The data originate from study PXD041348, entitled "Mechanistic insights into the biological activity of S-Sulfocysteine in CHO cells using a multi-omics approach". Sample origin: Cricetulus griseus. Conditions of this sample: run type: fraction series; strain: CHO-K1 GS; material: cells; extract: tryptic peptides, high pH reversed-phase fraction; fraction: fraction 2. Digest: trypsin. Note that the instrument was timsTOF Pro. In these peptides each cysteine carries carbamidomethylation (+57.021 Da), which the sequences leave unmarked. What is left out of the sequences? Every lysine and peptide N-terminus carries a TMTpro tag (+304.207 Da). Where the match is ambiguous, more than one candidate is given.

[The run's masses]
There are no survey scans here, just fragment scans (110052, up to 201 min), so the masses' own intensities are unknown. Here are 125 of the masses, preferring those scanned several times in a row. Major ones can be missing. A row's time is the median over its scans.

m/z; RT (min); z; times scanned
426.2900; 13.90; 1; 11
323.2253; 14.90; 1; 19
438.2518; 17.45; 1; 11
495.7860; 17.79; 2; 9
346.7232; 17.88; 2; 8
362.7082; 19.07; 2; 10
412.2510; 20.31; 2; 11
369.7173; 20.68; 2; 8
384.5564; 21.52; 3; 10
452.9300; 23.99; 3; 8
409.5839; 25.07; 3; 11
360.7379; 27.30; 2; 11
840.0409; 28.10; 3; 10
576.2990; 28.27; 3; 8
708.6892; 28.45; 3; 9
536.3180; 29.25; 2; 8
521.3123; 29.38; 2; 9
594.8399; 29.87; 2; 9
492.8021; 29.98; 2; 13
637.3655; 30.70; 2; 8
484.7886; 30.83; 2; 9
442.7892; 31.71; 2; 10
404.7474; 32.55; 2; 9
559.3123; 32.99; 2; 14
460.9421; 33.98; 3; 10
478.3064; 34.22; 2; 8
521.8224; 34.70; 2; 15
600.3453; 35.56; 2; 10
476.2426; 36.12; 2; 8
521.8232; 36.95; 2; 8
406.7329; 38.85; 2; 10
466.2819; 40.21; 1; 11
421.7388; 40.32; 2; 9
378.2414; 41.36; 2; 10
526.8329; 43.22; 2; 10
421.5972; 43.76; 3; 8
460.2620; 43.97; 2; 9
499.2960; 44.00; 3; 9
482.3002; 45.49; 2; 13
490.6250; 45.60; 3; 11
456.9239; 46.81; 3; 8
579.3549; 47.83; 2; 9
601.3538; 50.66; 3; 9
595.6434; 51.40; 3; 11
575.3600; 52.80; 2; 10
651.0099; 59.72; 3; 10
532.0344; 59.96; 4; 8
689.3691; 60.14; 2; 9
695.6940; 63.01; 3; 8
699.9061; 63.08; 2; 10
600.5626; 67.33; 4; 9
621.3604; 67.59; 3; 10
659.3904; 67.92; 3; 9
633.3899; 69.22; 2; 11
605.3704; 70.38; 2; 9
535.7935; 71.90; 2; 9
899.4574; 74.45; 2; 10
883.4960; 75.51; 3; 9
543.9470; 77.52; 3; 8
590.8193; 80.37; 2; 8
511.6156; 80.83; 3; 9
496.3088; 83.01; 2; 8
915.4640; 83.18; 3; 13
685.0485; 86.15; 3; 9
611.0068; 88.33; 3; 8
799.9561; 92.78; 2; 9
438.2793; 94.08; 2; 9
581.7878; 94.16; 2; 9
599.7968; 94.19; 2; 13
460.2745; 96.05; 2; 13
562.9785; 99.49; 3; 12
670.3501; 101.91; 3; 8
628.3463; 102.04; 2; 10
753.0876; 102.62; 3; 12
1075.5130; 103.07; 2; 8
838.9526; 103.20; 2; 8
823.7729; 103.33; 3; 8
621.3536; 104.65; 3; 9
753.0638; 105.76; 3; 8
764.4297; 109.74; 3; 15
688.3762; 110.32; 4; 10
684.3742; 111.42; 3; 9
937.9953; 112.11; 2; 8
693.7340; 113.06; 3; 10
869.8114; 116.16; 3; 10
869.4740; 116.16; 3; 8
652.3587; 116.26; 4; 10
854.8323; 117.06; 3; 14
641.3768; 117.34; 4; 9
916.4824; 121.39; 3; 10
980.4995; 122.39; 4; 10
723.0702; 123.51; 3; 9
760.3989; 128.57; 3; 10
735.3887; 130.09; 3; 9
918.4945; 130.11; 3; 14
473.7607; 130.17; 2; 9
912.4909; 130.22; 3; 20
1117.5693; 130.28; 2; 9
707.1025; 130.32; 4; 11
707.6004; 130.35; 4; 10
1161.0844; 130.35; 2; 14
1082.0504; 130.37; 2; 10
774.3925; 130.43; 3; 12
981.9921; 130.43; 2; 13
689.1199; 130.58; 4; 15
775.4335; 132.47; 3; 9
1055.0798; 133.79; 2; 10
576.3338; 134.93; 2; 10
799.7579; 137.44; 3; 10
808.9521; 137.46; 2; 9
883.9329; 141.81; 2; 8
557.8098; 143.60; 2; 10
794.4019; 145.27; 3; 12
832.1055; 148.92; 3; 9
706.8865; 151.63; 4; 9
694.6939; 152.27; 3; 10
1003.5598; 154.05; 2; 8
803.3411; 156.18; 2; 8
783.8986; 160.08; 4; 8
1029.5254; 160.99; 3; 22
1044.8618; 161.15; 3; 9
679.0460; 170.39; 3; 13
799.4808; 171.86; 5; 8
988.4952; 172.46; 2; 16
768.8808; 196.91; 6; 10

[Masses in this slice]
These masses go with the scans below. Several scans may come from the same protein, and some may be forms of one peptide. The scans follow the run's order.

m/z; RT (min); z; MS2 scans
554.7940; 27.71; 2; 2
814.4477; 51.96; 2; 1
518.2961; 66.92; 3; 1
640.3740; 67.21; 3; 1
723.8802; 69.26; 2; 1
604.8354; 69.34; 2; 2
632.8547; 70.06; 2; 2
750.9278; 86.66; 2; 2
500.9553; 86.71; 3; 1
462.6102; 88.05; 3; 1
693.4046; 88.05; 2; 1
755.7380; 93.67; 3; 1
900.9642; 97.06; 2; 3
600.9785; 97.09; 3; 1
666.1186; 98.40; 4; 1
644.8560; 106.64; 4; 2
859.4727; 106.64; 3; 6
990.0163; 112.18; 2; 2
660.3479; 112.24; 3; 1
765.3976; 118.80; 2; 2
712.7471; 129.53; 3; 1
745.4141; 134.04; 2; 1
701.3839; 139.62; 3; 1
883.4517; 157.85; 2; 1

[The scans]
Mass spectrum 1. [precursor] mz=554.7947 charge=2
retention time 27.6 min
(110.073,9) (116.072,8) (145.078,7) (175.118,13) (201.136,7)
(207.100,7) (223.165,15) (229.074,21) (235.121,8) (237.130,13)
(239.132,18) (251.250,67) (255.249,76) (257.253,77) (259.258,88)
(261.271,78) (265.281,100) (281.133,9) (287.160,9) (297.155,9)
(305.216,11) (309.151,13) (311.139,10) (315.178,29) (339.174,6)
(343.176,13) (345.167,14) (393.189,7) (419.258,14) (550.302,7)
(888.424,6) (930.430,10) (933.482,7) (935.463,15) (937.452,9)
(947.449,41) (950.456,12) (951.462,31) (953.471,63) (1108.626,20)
Ion assignments:
y1 +R	175.118
b1 +N	419.258
b2 +M	550.302
y4-NH3	343.176
tag ion	305.216
Best match: NMQAGAGR
Assignment confidence: 90%

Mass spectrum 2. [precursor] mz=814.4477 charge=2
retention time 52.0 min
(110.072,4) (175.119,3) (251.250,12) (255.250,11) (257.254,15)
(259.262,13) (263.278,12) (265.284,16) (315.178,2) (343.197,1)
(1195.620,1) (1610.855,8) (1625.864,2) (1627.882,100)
Ion assignments:
y1 +R	175.119
y10	1195.620
p	1627.882
immonium H	110.072
Best match: QAVEQQIQSHR
Assignment confidence: 60%
Other candidates: another sequence or form 40%

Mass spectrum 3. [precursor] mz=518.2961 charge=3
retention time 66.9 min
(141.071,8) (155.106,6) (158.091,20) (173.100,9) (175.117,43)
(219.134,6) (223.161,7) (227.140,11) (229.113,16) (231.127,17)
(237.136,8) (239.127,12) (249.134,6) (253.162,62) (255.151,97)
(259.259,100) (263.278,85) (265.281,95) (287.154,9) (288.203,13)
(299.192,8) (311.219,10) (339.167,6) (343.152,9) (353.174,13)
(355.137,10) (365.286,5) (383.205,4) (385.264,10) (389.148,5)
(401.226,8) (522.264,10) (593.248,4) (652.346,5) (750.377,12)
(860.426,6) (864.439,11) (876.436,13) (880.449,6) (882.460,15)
Ion assignments: nothing assigned
Best match: not identified

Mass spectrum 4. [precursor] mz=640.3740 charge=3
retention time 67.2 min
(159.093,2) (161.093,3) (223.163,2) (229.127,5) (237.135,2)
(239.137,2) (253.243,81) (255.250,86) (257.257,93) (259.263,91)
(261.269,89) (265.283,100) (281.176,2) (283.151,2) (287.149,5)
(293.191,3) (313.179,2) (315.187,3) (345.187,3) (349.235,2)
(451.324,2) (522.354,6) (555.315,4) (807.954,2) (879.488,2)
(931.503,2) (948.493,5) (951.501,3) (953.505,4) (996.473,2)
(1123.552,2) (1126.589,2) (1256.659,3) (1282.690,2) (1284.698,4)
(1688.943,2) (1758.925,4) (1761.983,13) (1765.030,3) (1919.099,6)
Ion assignments:
y1 +K	451.324
y2 +A	522.354
b5	1284.698
p	1919.099
Best match: KCEEEIAK
Assignment confidence: 90%

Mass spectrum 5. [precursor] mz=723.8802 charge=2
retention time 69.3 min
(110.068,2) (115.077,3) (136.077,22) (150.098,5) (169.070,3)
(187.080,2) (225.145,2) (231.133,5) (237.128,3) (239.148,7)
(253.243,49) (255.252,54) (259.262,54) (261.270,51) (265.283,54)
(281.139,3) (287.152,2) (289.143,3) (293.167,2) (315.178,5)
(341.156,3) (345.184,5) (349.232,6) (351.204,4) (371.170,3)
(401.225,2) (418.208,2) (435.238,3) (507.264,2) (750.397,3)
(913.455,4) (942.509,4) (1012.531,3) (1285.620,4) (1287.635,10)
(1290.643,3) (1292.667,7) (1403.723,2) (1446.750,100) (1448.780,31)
Ion assignments:
y3 +PYR	435.238
b5	750.397
b6 +Y	913.455
b7 +V	1012.531
y3-NH3	418.208
p	1446.750
immonium Y	136.077
Best match: AEGSTYVPYR
Assignment confidence: 45%
Other candidates: another sequence or form 55%

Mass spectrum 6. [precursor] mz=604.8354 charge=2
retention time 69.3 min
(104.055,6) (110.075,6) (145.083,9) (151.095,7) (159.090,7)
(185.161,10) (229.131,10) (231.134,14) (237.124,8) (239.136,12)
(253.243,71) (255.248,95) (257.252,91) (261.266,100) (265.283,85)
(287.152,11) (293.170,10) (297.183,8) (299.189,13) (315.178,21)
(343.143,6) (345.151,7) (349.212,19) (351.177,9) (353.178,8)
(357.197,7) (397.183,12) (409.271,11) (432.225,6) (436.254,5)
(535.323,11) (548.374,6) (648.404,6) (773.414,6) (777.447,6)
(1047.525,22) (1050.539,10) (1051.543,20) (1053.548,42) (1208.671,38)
Ion assignments:
y6	773.414
b1 +M	436.254
b2 +V	535.323
b3 +L	648.404
b4 +E	777.447
immonium M	104.055
Best match: MVLEQER
Assignment confidence: 90%

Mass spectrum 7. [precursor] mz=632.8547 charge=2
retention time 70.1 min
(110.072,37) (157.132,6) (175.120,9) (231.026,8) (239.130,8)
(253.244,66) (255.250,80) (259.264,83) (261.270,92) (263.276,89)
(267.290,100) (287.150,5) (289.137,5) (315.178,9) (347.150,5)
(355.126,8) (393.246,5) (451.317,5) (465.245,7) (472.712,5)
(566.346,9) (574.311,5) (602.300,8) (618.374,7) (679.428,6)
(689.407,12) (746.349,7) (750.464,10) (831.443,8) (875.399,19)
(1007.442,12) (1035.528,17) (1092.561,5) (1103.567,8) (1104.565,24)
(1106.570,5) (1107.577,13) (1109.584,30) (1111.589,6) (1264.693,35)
Ion assignments:
y1 +R	175.120
y7	831.443
b3 +ELA	618.374
b4 +A	689.407
p	1264.693
Best match: ELAACQLR
Assignment confidence: 90%

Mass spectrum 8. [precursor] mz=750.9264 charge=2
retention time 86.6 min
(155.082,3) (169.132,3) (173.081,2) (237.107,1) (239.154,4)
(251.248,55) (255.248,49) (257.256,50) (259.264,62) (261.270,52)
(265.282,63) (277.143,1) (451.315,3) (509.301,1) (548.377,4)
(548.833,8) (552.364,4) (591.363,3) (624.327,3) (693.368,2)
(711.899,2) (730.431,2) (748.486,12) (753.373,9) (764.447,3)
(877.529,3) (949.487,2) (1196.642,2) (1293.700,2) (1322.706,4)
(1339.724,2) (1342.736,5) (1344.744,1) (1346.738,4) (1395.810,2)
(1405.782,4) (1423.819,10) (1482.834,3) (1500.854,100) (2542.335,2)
Ion assignments:
y1 +K	451.315
y2 +T	552.364
y4 +PV	748.486
y5 +E	877.529
b2 +FG	509.301
b3 +D	624.327
b4 +E	753.373
b6 +PV	949.487
p	1500.854
Best match: FGDEPVTK
Assignment confidence: 90%

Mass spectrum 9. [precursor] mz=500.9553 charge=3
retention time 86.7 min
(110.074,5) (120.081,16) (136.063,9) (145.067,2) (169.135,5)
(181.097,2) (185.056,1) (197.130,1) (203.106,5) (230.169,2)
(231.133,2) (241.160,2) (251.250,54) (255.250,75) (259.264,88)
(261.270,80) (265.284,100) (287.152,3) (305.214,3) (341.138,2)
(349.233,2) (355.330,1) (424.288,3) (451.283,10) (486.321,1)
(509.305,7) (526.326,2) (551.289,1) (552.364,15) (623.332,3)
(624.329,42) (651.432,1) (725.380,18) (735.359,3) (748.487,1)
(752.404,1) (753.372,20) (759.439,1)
The same neutral mass as scan 8, in a different charge state and at about the same time. Recurring here: scan 8's b2, b3, b4, y2 and y4.
Ion assignments:
y2 +TK	552.364
y3 +V	651.432
y4 +P	748.487
b2 +FG	509.305
b3 +D	624.329
b4 +E	753.372
b4-H2O	735.359
a1	424.288
a4	725.380
immonium F	120.081
tag ion	305.214
Best match: FGDEPVTK
Assignment confidence: 99%

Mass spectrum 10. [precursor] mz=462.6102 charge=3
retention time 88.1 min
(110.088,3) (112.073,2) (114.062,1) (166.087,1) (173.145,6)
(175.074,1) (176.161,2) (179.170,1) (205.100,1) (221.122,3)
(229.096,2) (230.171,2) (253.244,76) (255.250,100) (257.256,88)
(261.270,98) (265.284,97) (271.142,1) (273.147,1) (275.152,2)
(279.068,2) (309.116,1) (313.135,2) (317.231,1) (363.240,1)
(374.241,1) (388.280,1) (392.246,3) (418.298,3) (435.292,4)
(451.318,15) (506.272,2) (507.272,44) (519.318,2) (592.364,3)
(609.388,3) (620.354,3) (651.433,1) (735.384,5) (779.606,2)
Ion assignments:
y1 +K	451.318
y3 +SL	651.433
b1 +S	392.246
b2 +D	507.272
b3 +L	620.354
b4 +D	735.384
a3	592.364
Best match: SDLDSLK
Assignment confidence: 90%

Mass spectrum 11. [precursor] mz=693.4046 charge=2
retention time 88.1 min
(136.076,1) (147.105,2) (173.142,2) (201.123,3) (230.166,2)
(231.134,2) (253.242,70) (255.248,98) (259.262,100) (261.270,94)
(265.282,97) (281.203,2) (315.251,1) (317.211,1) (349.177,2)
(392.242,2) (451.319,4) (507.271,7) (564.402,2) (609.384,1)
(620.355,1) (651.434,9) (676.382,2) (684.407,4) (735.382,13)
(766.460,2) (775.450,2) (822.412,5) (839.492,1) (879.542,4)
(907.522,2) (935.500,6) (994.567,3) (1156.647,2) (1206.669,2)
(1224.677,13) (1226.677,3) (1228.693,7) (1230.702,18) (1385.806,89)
Same neutral mass as scan 10, in a different charge state and at about the same time. Shared peaks include that scan's b1, b2, b3, b4, y1 and y3.
Ion assignments:
y1 +K	451.319
y2 +L	564.402
y3 +S	651.434
y4 +D	766.460
y5 +L	879.542
y6 +D	994.567
b1 +S	392.242
b2 +D	507.271
b3 +L	620.355
b4 +D	735.382
b5 +S	822.412
b6 +L	935.500
p-H2O²⁺	684.407
p	1385.806
Best match: SDLDSLK
Assignment confidence: 90%

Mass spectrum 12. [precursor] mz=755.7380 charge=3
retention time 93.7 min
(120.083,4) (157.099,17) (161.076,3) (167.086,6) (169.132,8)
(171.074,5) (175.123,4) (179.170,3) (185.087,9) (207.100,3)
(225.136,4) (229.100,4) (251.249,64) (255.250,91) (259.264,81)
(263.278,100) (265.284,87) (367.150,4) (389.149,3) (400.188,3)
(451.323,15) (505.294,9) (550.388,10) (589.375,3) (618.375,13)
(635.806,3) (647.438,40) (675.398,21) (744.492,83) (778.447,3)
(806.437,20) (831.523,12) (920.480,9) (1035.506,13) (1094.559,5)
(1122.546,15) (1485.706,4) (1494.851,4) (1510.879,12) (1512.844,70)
Ion assignments:
y1 +K	451.323
y2 +V	550.388
y3 +P	647.438
y4 +P	744.492
y5 +S	831.523
b2 +AE	505.294
b3 +L	618.375
b4 +G	675.398
b5 +M	806.437
b6 +N	920.480
b7 +D	1035.506
b8 +S	1122.546
a5	778.447
Best match: AELGMNDSPSQSPPVK
Assignment confidence: 99%

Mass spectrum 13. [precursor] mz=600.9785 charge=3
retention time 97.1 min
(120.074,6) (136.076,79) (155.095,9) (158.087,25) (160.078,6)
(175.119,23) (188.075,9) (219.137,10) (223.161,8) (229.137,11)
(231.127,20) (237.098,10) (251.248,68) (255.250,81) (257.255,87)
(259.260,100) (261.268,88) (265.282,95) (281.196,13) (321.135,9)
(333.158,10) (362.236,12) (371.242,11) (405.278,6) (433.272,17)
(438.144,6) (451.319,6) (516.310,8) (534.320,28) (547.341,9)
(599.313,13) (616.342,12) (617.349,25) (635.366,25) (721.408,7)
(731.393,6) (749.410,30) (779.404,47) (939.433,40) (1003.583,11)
Ion assignments:
y1 +R	175.119
y5	616.342
y6 +Y	779.404
y7 +C	939.433
b1 +G	362.236
b2 +A	433.272
b3 +T	534.320
b4 +T	635.366
b5 +N	749.410
y5-NH3	599.313
b3-H2O	516.310
b5-H2O	731.393
a2	405.278
internal CYN	438.144
immonium Y	136.076
Best match: GATTNICYNVLDR
Assignment confidence: 99%

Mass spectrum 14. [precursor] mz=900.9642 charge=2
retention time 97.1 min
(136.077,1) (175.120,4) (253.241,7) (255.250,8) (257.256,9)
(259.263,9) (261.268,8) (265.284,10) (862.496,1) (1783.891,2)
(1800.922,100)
Ion assignments:
y1 +R	175.120
b6	862.496
p	1800.922
immonium Y	136.077
Best match: GATTNICYNVLDR
Assignment confidence: 60%
Other candidates: another sequence or form 40%

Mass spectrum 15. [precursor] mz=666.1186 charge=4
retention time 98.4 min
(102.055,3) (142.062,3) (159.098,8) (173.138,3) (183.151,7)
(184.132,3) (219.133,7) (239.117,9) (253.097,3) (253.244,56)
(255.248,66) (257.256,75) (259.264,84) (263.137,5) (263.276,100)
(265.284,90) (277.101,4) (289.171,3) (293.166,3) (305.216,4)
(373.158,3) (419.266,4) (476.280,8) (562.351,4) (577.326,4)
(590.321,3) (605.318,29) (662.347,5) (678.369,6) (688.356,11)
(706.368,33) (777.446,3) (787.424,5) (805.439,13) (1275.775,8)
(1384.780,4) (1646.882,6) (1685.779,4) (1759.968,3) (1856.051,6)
Ion assignments:
y8	1646.882
y9 +I	1759.968
b2 +NG	476.280
b3 +E	605.318
b4 +T	706.368
b5 +V	805.439
y2-H2O	562.351
b4-H2O	688.356
b5-H2O	787.424
a3	577.326
a4	678.369
a5	777.446
immonium E	102.055
tag ion	305.216
Best match: NGETVPIDEQFDKEK
Assignment confidence: 90%

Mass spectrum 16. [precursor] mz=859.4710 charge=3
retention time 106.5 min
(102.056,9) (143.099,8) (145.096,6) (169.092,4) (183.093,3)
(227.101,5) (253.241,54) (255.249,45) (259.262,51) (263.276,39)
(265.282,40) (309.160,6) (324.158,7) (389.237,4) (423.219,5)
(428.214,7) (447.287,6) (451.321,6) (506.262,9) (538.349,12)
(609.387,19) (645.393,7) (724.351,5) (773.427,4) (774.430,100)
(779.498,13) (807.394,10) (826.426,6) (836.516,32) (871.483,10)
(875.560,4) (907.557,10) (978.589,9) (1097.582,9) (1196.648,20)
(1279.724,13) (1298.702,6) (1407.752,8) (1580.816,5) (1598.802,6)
Ion assignments:
y1 +K	451.321
y2 +S	538.349
y3 +A	609.387
y5 +GI	779.498
y6 +G	836.516
y7 +A	907.557
y8 +A	978.589
y11 +EAT	1279.724
b2 +AA	447.287
b4 +PT	645.393
b5 +E	774.430
b6 +P	871.483
b8 +PE	1097.582
b9 +V	1196.648
b13	1598.802
b13-H2O	1580.816
internal EP	227.101
internal EPP	324.158
immonium E	102.056
Best match: AAPTEPPEVTEATAAGGIASK
Assignment confidence: 99%

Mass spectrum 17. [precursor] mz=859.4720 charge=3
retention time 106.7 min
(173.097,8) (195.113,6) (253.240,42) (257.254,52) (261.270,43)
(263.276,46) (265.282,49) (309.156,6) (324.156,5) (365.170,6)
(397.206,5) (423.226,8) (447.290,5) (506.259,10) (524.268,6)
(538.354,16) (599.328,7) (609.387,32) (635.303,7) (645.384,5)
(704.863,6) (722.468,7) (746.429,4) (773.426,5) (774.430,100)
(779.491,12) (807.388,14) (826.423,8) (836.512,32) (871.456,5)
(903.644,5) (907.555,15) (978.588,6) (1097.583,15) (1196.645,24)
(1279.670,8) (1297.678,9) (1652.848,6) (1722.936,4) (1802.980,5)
The same precursor as scan 16 and at about the same time. Shared peaks include scan 16's b8, b9, y2, y3, y5, y6, y7 and y8.
Ion assignments:
y2 +SK	538.354
y3 +A	609.387
y4 +I	722.468
y5 +G	779.491
y6 +G	836.512
y7 +A	907.555
y8 +A	978.588
y16	1802.980
b2 +AA	447.290
b4 +PT	645.384
b5 +E	774.430
b8 +PPE	1097.583
b9 +V	1196.645
b10 +T	1297.678
b10-H2O	1279.670
internal PP	195.113
internal EPP	324.156
internal PPEV	423.226
internal PPEVT	524.268
Best match: AAPTEPPEVTEATAAGGIASK
Assignment confidence: 99%

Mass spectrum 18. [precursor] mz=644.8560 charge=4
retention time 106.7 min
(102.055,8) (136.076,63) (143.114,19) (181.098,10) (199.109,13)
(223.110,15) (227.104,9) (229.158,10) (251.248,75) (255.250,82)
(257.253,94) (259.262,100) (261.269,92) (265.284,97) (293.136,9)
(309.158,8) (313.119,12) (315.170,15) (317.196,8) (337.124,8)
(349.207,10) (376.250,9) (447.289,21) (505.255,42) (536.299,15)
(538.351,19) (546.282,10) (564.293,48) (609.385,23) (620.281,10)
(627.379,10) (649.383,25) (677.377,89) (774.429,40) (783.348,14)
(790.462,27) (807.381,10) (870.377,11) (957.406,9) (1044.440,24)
Same neutral mass as scan 17, at another charge and at about the same time. The peaks in common include scan 17's b2, b5, y2 and y3.
Ion assignments:
y2 +SK	538.351
y3 +A	609.385
b1 +A	376.250
b2 +A	447.289
b5 +PTE	774.429
b4-H2O	627.379
immonium E	102.055
Best match: AAPTEPPEVTEATAAGGIASK
Assignment confidence: 90%

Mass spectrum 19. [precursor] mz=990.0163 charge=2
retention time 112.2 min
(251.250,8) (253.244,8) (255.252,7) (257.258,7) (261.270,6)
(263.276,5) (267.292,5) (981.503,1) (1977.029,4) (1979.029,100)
Ion assignments:
p-NH3²⁺	981.503
p	1979.029
Best match: GDVNDNFQGVLQNVR
Assignment confidence: 60%
Other candidates: another sequence or form 40%

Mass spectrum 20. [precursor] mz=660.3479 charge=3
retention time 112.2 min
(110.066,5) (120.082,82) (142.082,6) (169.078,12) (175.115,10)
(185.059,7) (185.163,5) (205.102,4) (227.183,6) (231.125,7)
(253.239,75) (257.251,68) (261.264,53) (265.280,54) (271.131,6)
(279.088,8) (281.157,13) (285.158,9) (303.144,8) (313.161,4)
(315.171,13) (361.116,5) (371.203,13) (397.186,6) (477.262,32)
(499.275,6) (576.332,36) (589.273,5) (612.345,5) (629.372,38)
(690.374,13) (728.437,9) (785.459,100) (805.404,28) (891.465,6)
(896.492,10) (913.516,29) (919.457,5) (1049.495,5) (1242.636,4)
Ion assignments:
y5	629.372
y6 +V	728.437
y7 +G	785.459
y8 +Q	913.516
b2 +GD	477.262
b3 +V	576.332
b4 +N	690.374
b5 +D	805.404
b6 +N	919.457
y3-NH3	371.203
y5-NH3	612.345
y8-NH3	896.492
b7-NH3	1049.495
internal QGV	285.158
immonium F	120.082
Best match: GDVNDNFQGVLQNVR
Assignment confidence: 99%

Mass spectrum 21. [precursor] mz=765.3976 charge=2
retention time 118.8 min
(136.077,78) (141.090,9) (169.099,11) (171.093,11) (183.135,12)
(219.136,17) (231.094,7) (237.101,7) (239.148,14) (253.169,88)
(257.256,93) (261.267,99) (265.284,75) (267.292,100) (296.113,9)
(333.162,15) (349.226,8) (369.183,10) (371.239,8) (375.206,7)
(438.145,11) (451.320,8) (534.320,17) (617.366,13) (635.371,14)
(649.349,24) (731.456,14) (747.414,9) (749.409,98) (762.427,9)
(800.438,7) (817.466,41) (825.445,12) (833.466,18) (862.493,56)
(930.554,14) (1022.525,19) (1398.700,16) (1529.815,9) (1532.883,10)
Compared with scan 13, this peptide measures about 271.13 Da lighter. Shared peaks include scan 13's b3, b4 and b5.
Ion assignments:
b3 +GAT	534.320
b4 +T	635.371
b5 +N	749.409
b6 +I	862.493
b7 +C	1022.525
b10 +YNV	1398.700
internal CYN	438.145
immonium Y	136.077
Best match: GATTNICYNVL
Assignment confidence: 99%

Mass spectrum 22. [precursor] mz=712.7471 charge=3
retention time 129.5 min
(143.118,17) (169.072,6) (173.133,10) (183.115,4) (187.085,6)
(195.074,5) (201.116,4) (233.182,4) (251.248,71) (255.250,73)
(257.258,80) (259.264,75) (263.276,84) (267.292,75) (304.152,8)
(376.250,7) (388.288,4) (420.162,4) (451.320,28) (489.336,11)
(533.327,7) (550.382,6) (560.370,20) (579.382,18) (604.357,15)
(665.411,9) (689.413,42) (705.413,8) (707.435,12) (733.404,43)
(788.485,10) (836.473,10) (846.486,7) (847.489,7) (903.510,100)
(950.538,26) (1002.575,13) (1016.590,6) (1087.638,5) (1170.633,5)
Ion assignments:
y1 +K	451.320
y2 +V	550.382
y3 +D	665.411
y6 +GNN	950.538
b2 +DL	533.327
b3 +A	604.357
b4 +E	733.404
b5 +I	846.486
b6 +G	903.510
b7 +I	1016.590
b8 +A	1087.638
a4	705.413
b5 isotope	847.489
Best match: DLAEIGIAVGNNDVK
Assignment confidence: 99%
Looks chimeric with: ALAEVDVVSLEQQK [z=3] - b2 489.336, b3 560.370, y2 579.382, b4 689.413, y3 707.435, b5 788.485, y4 836.473, b7 1002.575

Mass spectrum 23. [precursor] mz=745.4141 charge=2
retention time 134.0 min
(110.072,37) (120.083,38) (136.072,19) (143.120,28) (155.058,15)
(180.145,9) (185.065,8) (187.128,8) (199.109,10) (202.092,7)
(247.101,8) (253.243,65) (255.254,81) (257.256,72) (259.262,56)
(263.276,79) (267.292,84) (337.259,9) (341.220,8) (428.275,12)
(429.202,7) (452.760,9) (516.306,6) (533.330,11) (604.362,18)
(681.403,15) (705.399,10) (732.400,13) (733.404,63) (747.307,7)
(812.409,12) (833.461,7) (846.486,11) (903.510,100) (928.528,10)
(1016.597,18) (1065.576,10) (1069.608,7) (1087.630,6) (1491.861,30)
Against scan 22, the neutral mass is about 646.41 Da lighter. Recurring here: scan 22's b2, b3, b4, b5, b6, b7 and b8.
Ion assignments:
y2 +NN	247.101
b2 +DL	533.330
b3 +A	604.362
b4 +E	733.404
b5 +I	846.486
b6 +G	903.510
b7 +I	1016.597
b8 +A	1087.630
internal GIAV	341.220
Best match: DLAEIGIAVGNN
Assignment confidence: 99%

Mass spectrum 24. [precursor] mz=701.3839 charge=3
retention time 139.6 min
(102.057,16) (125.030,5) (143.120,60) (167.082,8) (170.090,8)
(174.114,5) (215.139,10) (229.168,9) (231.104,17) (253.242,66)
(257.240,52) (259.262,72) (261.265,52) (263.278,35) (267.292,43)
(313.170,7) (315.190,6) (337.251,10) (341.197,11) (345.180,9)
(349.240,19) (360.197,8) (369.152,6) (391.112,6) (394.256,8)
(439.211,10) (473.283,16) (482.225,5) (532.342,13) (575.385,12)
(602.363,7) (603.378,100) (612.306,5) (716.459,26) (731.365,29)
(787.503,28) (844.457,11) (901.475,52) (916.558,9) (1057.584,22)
Ion assignments:
y3 +ANR	360.197
y4 +I	473.283
y6 +EE	731.365
y7 +L	844.457
y8 +G	901.475
y10 +GV	1057.584
b3 +VAG	532.342
b4 +A	603.378
b5 +L	716.459
b6 +A	787.503
b7 +E	916.558
a4	575.385
Best match: VAGALAEEGVGLEEIANR
Assignment confidence: 99%

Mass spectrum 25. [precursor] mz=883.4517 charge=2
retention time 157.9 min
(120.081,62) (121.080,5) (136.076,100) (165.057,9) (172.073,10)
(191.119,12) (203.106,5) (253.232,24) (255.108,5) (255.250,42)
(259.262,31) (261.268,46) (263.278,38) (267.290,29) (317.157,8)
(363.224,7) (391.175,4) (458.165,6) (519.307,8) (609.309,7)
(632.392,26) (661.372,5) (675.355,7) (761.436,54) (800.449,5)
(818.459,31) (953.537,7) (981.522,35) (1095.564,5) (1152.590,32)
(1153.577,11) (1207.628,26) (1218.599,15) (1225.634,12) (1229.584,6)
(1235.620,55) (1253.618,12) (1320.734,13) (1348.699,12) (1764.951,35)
Ion assignments:
b2 +DV	519.307
b3 +L	632.392
b4 +E	761.436
b5 +G	818.459
b6 +Y	981.522
b7 +N	1095.564
b8 +G	1152.590
b9 +T	1253.618
y11-H2O	1229.584
b5-H2O	800.449
b9-H2O	1235.620
b10-H2O	1348.699
a9	1225.634
internal NG	172.073
immonium F	120.081
immonium Y	136.076
Best match: DVLEGYNGTIFAY
Assignment confidence: 99%

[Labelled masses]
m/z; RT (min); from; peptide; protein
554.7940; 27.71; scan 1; NMQAGAGR; Tkfc
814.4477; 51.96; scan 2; QAVEQQIQSHR (uncertain); Kinesin-like protein (A0A061IA72), if the peptide is right
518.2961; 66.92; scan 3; unassigned; -
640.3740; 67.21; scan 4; KCEEEIAK; Kinesin-like protein (A0A061IA72)
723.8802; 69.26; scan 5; AEGSTYVPYR (only a guess); Kinesin-like protein (A0A061IA72), if the peptide is right
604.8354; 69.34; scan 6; MVLEQER; Kinesin-like protein (A0A061IA72)
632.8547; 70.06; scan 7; ELAACQLR; Kinesin-like protein (A0A061IA72)
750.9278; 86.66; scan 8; FGDEPVTK; Acss2
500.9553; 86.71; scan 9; FGDEPVTK; Acss2
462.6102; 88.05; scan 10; SDLDSLK; Tkfc
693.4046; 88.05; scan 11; SDLDSLK; Tkfc
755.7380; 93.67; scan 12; AELGMNDSPSQSPPVK; Acss2
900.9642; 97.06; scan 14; GATTNICYNVLDR (uncertain); Acss2, if the peptide is right
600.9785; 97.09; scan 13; GATTNICYNVLDR; Acss2
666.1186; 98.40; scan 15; NGETVPIDEQFDKEK; Kinesin-like protein (A0A061IA72)
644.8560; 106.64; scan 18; AAPTEPPEVTEATAAGGIASK; Tkfc
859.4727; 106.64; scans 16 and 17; AAPTEPPEVTEATAAGGIASK; Tkfc
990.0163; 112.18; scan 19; GDVNDNFQGVLQNVR (uncertain); Thbs1, if the peptide is right
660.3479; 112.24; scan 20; GDVNDNFQGVLQNVR; Thbs1
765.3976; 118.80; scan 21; GATTNICYNVL; Acss2
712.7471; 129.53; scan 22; DLAEIGIAVGNNDVK; Kinesin-like protein (A0A061IA72)
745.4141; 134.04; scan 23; DLAEIGIAVGNN; Kinesin-like protein (A0A061IA72)
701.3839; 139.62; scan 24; VAGALAEEGVGLEEIANR; Tkfc
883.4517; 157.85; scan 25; DVLEGYNGTIFAY; Kinesin-like protein (A0A061IA72)

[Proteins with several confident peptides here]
- Scans 1, 10, 11, 16, 17, 18 and 24: 4 peptides of Triokinase/FMN cyclase (Tkfc, G3II70). These scans cover residues 40-46, 163-180, 352-372 and 536-543 of its 578 residues.
- Scans 4, 6, 7, 15, 22, 23 and 25: 7 peptides of Kinesin-like protein (H671_3g9463, A0A061IA72). These scans cover residues 72-84, 370-384, 420-427, 561-575, 628-635 and 747-753 of its 970 residues. Scans 2 and 5 may belong here too.
- Scans 8, 9, 12, 13 and 21: 4 peptides of Propionate--CoA ligase (Acss2, A0A9J7G9H9). These scans cover residues 98-110, 256-271 and 444-451 of its 726 residues. Scan 14 may belong here too.